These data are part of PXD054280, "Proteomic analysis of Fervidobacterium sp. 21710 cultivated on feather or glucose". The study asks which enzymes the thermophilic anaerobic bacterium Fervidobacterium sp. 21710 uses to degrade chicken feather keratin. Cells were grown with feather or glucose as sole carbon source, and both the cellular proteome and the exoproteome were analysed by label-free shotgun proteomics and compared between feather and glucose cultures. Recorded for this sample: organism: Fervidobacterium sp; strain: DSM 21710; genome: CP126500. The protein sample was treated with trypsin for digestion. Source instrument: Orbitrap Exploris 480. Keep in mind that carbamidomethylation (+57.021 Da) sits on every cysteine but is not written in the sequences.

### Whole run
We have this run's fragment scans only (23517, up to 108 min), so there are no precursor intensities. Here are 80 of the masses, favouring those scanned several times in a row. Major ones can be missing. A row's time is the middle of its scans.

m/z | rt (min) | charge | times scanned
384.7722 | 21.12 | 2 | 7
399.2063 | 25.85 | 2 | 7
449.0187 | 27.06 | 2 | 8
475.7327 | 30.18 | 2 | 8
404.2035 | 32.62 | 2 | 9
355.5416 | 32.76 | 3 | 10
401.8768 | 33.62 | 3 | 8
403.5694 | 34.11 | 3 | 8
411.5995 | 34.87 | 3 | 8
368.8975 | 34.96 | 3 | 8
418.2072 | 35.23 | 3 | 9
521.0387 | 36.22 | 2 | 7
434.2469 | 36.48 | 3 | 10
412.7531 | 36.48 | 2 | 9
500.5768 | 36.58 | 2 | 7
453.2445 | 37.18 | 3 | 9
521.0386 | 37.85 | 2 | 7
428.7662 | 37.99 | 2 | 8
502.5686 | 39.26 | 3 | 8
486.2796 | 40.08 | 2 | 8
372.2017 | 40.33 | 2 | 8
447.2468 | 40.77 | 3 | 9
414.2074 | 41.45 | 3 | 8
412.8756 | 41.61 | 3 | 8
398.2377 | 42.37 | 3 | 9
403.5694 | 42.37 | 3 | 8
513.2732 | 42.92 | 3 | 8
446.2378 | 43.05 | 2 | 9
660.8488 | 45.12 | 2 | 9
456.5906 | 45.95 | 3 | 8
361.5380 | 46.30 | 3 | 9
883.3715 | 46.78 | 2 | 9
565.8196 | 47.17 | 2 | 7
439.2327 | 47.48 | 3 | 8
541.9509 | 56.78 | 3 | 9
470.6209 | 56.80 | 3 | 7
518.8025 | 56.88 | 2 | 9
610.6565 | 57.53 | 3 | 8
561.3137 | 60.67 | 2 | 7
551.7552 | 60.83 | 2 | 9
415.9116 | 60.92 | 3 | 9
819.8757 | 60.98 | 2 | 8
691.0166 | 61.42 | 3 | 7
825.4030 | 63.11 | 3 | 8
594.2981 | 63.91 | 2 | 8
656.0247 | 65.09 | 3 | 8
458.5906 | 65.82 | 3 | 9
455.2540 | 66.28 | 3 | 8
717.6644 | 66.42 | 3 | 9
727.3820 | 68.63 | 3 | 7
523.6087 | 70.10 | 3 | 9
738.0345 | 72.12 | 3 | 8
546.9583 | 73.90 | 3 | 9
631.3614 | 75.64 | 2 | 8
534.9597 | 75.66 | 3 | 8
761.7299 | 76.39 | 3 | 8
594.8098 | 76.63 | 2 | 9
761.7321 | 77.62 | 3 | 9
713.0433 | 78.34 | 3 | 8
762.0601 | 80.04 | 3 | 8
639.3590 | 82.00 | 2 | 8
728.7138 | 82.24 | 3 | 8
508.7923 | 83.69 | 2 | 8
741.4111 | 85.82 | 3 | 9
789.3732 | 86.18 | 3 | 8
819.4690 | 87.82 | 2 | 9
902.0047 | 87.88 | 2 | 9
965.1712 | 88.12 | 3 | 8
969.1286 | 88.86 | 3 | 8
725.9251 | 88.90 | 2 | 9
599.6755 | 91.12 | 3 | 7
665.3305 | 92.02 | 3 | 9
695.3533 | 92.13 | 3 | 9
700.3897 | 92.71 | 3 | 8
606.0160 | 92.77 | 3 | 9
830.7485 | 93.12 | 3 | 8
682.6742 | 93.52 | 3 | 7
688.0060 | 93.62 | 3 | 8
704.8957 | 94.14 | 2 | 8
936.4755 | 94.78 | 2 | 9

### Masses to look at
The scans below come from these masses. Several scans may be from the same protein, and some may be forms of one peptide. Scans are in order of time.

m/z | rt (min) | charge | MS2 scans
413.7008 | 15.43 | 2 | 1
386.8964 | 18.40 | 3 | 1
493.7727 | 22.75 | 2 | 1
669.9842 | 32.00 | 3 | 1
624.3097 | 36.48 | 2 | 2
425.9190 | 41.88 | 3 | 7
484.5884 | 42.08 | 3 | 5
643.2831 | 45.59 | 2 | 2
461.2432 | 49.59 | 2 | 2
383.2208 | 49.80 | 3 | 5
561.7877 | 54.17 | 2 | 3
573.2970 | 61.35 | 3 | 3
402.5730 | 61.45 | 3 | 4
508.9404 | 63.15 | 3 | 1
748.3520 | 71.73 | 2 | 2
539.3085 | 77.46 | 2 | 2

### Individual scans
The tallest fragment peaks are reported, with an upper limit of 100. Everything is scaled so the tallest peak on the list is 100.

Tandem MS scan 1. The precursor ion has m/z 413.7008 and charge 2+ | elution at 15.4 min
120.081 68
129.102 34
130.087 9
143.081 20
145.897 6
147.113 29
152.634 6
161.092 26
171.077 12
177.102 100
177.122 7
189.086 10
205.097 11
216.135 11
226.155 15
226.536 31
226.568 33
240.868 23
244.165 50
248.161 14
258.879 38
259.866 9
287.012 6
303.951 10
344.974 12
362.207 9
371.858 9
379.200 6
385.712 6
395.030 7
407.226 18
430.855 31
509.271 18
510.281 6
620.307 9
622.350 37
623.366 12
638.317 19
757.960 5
Peak annotations: 147.113 y1 +K, 248.161 y2 +T, 362.207 y3 +N, 509.271 y4 +F, 638.317 y5 +E, 189.086 b2 +ST, 129.102 y1-H2O, 130.087 y1-NH3, 620.307 y5-H2O, 171.077 b2-H2O, 161.092 a2, 120.081 Imm-F
Assignment: STEFNTK - 98%
Protein: a variant or close relative of Flagellin (ENT72_02010, A0A7C4VW74, Fervidobacterium pennivorans)

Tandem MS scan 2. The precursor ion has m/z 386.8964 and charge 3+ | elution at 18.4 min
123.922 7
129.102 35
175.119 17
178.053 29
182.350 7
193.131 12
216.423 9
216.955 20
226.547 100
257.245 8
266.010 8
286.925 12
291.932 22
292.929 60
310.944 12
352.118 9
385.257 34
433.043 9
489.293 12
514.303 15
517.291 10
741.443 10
Peak annotations: 175.119 y1 +R, 385.257 y3 +PL, 193.131 y3(2+), 514.303 y4 +E, 517.291 b4, 489.293 a4
Assignment: VRNFKEPLR - 85%
Protein: Polyamine aminopropyltransferase (speE, A0A7V4KDA7, Fervidobacterium pennivorans)

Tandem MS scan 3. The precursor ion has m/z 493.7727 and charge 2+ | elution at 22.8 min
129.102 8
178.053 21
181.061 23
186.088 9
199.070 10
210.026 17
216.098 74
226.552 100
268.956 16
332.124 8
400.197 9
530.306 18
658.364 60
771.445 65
Peak annotations: 530.306 y4, 658.364 y6 +GA, 771.445 y7 +L, 216.098 b2 +SQ, 400.197 y3-NH3, 199.070 b2-NH3
Assignment: SQLGAIQNR - 90%
Protein: a variant or close relative of Flagellin (ENT72_02010, A0A7C4VW74, Fervidobacterium pennivorans)

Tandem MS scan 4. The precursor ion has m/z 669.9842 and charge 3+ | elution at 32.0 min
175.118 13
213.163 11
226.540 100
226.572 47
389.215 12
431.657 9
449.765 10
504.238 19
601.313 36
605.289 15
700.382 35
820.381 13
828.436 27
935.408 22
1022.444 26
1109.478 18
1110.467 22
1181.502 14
Peak annotations: 175.118 y1 +R, 389.215 y3 +VD, 504.238 y4 +D, 605.289 y5 +T, 820.381 y7 +TN, 935.408 y8 +D, 1022.444 y9 +S
Assignment: M[Oxidation]RELAVQAASDTNTDVDR - 90%
Protein: a variant or close relative of Flagellin (ENT72_02010, A0A7C4VW74, Fervidobacterium pennivorans)

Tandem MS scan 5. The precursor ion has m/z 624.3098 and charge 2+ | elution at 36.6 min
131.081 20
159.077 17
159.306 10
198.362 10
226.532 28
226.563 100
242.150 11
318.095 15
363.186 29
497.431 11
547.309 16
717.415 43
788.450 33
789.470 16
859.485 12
Peak annotations: 363.186 y3 +SEK, 547.309 y5 +AI, 717.415 y7 +GL, 788.450 y8 +A, 859.485 y9 +A, 159.077 b2 +AS, 131.081 a2, 242.150 int. AGL, 318.095 int. SDD
Assignment: ASDDAAGLAISEK - 99%
Protein: a variant or close relative of Flagellin (ENT72_02010, A0A7C4VW74, Fervidobacterium pennivorans)

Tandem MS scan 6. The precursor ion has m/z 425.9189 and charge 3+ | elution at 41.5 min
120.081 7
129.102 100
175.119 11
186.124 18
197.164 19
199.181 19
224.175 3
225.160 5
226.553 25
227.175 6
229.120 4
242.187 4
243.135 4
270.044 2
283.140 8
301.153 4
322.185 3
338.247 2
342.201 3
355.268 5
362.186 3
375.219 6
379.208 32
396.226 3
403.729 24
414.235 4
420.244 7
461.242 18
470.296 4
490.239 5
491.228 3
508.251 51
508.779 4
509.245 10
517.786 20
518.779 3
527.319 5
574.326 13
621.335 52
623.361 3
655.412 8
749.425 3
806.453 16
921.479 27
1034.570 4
Peak annotations: 175.119 y1 +R, 322.185 y2 +F, 379.208 y3 +G, 508.251 y4 +E, 621.335 y5 +L, 749.425 y6 +K, 375.219 y6(2+), 806.453 y7 +G, 403.729 y7(2+), 921.479 y8 +D, 461.242 y8(2+), 1034.570 y9 +L, 517.786 y9(2+), 574.326 y10(2+) +L, 242.187 b2 +KL, 355.268 b3 +L, 470.296 b4 +D, 527.319 b5 +G, 655.412 b6 +K, 362.186 y3-NH3, 490.239 y4-H2O, 491.228 y4-NH3, 508.779 y9-H2O(2+), 224.175 b2-H2O, 225.160 b2-NH3, 338.247 b3-NH3, 420.244 parent-NH3(3+), 186.124 int. GK, 199.181 int. LL-CO, 227.175 int. LL, 229.120 int. LD, 243.135 int. LE, 301.153 int. DGK, 342.201 int. LLD, 414.235 int. LDGK, 120.081 Imm-F
Assignment: KLLDGKLEGFR - 99%
Protein: a variant or close relative of Flagellin (ENT72_02010, A0A7C4VW74, Fervidobacterium pennivorans)

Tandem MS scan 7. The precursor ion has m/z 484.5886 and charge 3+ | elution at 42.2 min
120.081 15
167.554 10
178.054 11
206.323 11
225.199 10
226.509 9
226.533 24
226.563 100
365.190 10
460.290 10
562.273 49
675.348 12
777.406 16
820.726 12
Peak annotations: 562.273 y4, 675.348 y5 +L, 365.190 b3 +INH, 777.406 b7
Assignment: INHNINALNSWR - 90%
Protein: Flagellin (ENT72_02010, A0A7C4VW74, Fervidobacterium pennivorans)

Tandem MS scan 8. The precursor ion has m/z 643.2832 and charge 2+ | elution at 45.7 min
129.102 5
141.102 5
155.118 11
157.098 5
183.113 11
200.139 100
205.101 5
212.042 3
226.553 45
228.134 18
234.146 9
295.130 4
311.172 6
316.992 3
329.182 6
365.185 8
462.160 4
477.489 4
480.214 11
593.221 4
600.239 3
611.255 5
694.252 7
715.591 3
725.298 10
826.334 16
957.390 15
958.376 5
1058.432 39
Peak annotations: 234.146 y2 +SK, 365.185 y3 +M, 480.214 y4 +D, 611.255 y5 +M, 725.298 y6 +N, 826.334 y7 +T, 957.390 y8 +M, 1058.432 y9 +T, 228.134 b2 +NI, 329.182 b3 +T, 129.102 y1-H2O, 311.172 b3-H2O, 200.139 a2
Assignment: NITMTNMDMSK - 99%
Protein: Flagellin (ENT72_02010, A0A7C4VW74, Fervidobacterium pennivorans)

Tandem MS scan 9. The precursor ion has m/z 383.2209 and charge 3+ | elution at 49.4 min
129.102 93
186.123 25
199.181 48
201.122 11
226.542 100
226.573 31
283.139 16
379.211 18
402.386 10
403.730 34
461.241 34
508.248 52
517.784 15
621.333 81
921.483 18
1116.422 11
Relative to scan 6, the neutral mass is about 128.09 Da lighter. Recurring here: scan 6's y3, y4, y5, y7(2+), y8, y8(2+) and y9(2+).
Peak annotations: 379.211 y3 +GFR, 508.248 y4 +E, 621.333 y5 +L, 403.730 y7(2+) +GK, 921.483 y8 +D, 461.241 y8(2+), 517.784 y9(2+) +L, 199.181 a2, 186.123 int. GK
Assignment: LLDGKLEGFR - 99%
Protein: a variant or close relative of Flagellin (ENT72_02010, A0A7C4VW74, Fervidobacterium pennivorans)

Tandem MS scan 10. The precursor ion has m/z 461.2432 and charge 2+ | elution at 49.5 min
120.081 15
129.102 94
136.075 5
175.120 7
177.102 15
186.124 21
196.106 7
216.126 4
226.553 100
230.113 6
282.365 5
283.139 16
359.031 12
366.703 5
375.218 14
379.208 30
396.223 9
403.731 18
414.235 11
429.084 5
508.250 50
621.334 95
Against scan 9, the neutral mass is about 226.17 Da lighter. Shared peaks include scan 9's y3, y4, y5 and y7(2+).
Peak annotations: 175.120 y1 +R, 379.208 y3 +GF, 508.250 y4 +E, 621.334 y5 +L, 375.218 y6(2+) +K, 403.731 y7(2+) +G, 414.235 b4, 366.703 y6-NH3(2+), 283.139 b3-H2O, 396.223 b4-H2O, 186.124 int. GK, 120.081 Imm-F
Assignment: DGKLEGFR - 99%
Protein: a variant or close relative of Flagellin (ENT72_02010, A0A7C4VW74, Fervidobacterium pennivorans)

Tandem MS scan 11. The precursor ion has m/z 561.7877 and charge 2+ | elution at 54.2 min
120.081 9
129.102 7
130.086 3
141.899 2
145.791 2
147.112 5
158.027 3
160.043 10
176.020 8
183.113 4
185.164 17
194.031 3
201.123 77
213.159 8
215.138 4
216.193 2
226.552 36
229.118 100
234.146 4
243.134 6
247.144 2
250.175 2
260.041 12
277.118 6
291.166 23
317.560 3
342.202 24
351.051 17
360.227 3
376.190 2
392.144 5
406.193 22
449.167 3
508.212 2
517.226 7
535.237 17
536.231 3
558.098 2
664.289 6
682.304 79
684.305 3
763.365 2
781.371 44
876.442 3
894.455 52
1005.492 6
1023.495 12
Peak annotations: 147.112 y1 +K, 234.146 y2 +S, 291.166 y3 +G, 406.193 y4 +D, 535.237 y5 +E, 682.304 y6 +F, 781.371 y7 +V, 894.455 y8 +L, 1023.495 y9 +E, 229.118 b2 +VE, 342.202 b3 +L, 129.102 y1-H2O, 130.086 y1-NH3, 517.226 y5-H2O, 664.289 y6-H2O, 763.365 y7-H2O, 876.442 y8-H2O, 1005.492 y9-H2O, 201.123 a2, 185.164 int. LV-CO, 213.159 int. LV, 215.138 int. EL-CO, 243.134 int. EL, 247.144 int. VF, 277.118 int. FE, 360.227 int. LVF, 392.144 int. FED, 449.167 int. FEDG, 120.081 Imm-F
Assignment: VELVFEDGSK - 99%
Protein: Polyamine aminopropyltransferase (speE, A0A7V4KDA7, Fervidobacterium pennivorans)

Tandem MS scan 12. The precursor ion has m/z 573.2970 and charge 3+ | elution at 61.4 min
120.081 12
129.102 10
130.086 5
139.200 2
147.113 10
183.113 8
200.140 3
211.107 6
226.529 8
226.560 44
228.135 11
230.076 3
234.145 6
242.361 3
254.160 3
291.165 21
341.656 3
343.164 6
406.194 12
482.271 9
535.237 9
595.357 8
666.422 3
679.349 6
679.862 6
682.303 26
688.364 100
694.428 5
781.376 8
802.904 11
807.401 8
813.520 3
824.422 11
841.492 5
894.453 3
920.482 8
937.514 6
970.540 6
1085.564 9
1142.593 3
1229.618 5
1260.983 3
Relative to scan 11, the neutral mass is about 595.31 Da heavier. The peaks in common include that scan's y1, y2, y3, y4, y5, y6, y7 and y8. Moved by the same mass: scan 11's b2 to 824.422 (b7 here), b3 to 937.514 (b8 here).
Peak annotations: 147.113 y1 +K, 234.145 y2 +S, 291.165 y3 +G, 406.194 y4 +D, 535.237 y5 +E, 682.303 y6 +F, 341.656 y6(2+), 781.376 y7 +V, 894.453 y8 +L, 688.364 y12(2+), 802.904 y14(2+) +ND, 228.135 b2 +LN, 343.164 b3 +D, 824.422 b7, 937.514 b8 +L, 129.102 y1-H2O, 130.086 y1-NH3, 679.349 y12-H2O(2+), 679.862 y12-NH3(2+), 211.107 b2-NH3, 807.401 b7-NH3, 920.482 b8-NH3, 200.140 a2, 230.076 int. ND, 254.160 int. PR, 482.271 int. PRVE, 595.357 int. PRVEL, 694.428 int. PRVELV, 120.081 Imm-F
Assignment: LNDPRVELVFEDGSK - 99%
Protein: Polyamine aminopropyltransferase (speE, A0A7V4KDA7, Fervidobacterium pennivorans)

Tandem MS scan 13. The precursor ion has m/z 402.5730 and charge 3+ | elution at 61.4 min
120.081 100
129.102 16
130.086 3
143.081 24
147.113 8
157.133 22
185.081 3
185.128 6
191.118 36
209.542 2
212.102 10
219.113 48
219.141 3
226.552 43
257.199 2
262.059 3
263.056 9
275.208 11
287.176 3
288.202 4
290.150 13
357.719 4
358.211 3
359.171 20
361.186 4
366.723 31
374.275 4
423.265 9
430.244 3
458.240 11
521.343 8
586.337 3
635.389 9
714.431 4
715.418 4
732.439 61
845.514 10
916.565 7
Peak annotations: 147.113 y1 +K, 275.208 y2 +K, 374.275 y3 +V, 521.343 y4 +F, 635.389 y5 +N, 732.439 y6 +P, 366.723 y6(2+), 423.265 y7(2+) +L, 916.565 y8 +A, 143.081 b2 +AA, 290.150 b3 +F, 361.186 b4 +A, 129.102 y1-H2O, 130.086 y1-NH3, 257.199 y2-H2O, 715.418 y6-NH3, 358.211 y6-NH3(2+), 157.133 int. AL-CO, 185.128 int. AL, 191.118 int. AF-CO, 212.102 int. PN, 219.113 int. AF, 359.171 int. PNF, 458.240 int. PNFV, 586.337 int. PNFVK, 120.081 Imm-F
Assignment: AAFALPNFVKK - 99%
Protein: Polyamine aminopropyltransferase (speE, A0A7V4KDA7, Fervidobacterium pennivorans)

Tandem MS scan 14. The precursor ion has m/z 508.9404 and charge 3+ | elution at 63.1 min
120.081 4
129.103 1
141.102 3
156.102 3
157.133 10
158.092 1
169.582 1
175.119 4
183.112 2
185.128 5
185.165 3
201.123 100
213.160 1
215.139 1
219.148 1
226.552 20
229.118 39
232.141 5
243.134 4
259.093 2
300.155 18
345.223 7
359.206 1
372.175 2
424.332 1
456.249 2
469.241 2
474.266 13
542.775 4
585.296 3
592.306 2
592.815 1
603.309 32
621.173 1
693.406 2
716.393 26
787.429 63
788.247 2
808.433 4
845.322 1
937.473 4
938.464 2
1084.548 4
Relative to scan 11, the neutral mass is about 402.24 Da heavier. The peaks in common include scan 11's b2. Shifted by that mass: scan 11's y3 to 693.406 (y6 here), y4 to 808.433 (y7 here), y5 to 937.473 (y8 here), y6 to 1084.548 (y9 here).
Peak annotations: 175.119 y1 +R, 693.406 y6, 808.433 y7 +D, 937.473 y8 +E, 469.241 y8(2+), 1084.548 y9 +F, 542.775 y9(2+), 592.306 y10(2+) +V, 229.118 b2 +VE, 158.092 y1-NH3, 201.123 a2, 185.165 int. LV-CO, 213.160 int. LV, 215.139 int. EL-CO, 243.134 int. EL, 120.081 Imm-F
Assignment: VELVFEDGSKFVR - 99%
Protein: Polyamine aminopropyltransferase (speE, A0A7V4KDA7, Fervidobacterium pennivorans)

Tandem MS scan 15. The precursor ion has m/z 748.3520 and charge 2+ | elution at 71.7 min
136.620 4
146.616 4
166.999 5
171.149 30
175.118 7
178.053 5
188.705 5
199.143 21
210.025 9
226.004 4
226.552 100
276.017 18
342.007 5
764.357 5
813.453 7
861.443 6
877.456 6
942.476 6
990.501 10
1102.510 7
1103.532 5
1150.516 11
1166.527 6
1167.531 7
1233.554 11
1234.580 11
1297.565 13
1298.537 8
Peak annotations: 175.118 y1 +R, 861.443 y7, 990.501 y8 +E, 1150.516 y9 +C, 1297.565 y10 +M[Oxidation], 199.143 b2 +VV, 1233.554 y10-CH4SO, 171.149 a2
Assignment: VVM[Oxidation]CEIDEMVVR - 45% / VVMCEIDEM[Oxidation]VVR - 40%
Protein: Polyamine aminopropyltransferase (speE, A0A7V4KDA7, Fervidobacterium pennivorans)

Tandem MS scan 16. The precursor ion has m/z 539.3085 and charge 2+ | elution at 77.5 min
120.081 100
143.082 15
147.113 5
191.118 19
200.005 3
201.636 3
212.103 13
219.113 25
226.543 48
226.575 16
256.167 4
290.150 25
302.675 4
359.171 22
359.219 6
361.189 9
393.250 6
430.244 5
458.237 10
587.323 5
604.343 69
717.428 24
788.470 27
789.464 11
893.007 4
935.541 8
Relative to scan 13, the neutral mass is about 128.09 Da lighter. Shared peaks include scan 13's b2, b3, b4 and y1. Shifted by that mass, divided by the ion's charge: scan 13's y4 to 393.250 (y3 here), y6 to 604.343 (y5 here), y6(2+) to 302.675 (y5(2+) here), y7(2+) to 359.219 (y6(2+) here), y8 to 788.470 (y7 here).
Peak annotations: 147.113 y1 +K, 393.250 y3 +FV, 604.343 y5 +PN, 302.675 y5(2+), 717.428 y6 +L, 359.219 y6(2+), 788.470 y7 +A, 935.541 y8 +F, 143.082 b2 +AA, 290.150 b3 +F, 361.189 b4 +A, 587.323 y5-NH3, 191.118 int. AF-CO, 212.103 int. PN, 219.113 int. AF, 359.171 int. PNF, 458.237 int. PNFV, 120.081 Imm-F
Assignment: AAFALPNFVK - 99%
Protein: Polyamine aminopropyltransferase (speE, A0A7V4KDA7, Fervidobacterium pennivorans)

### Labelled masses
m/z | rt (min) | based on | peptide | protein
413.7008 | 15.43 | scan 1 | STEFNTK | a variant or close relative of Flagellin (A0A7C4VW74)
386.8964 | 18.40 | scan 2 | VRNFKEPLR | speE
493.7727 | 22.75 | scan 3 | SQLGAIQNR | a variant or close relative of Flagellin (A0A7C4VW74)
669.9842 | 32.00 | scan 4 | M[Oxidation]RELAVQAASDTNTDVDR | a variant or close relative of Flagellin (A0A7C4VW74)
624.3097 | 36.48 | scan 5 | ASDDAAGLAISEK | a variant or close relative of Flagellin (A0A7C4VW74)
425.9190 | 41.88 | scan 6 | KLLDGKLEGFR | a variant or close relative of Flagellin (A0A7C4VW74)
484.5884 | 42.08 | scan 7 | INHNINALNSWR | Flagellin (A0A7C4VW74)
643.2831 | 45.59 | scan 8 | NITMTNMDMSK | Flagellin (A0A7C4VW74)
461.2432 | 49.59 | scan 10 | DGKLEGFR | a variant or close relative of Flagellin (A0A7C4VW74)
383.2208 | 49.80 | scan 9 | LLDGKLEGFR | a variant or close relative of Flagellin (A0A7C4VW74)
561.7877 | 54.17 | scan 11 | VELVFEDGSK | speE
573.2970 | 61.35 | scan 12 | LNDPRVELVFEDGSK | speE
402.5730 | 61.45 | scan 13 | AAFALPNFVKK | speE
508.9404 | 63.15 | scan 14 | VELVFEDGSKFVR | speE
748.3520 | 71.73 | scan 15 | VVM[Oxidation]CEIDEMVVR (site uncertain) | speE
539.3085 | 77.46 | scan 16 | AAFALPNFVK | speE

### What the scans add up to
- Scans 1, 3, 4, 5, 6, 7, 8, 9 and 10: 9 peptides of Flagellin (ENT72_02010, A0A7C4VW74, Fervidobacterium pennivorans) or of its close relatives.
- Scans 2, 11, 12, 13, 14, 15 and 16: 7 peptides of Polyamine aminopropyltransferase (speE, A0A7V4KDA7, Fervidobacterium pennivorans). These scans cover residues 112-123, 136-153, 260-268 and 277-287 of its 292 residues.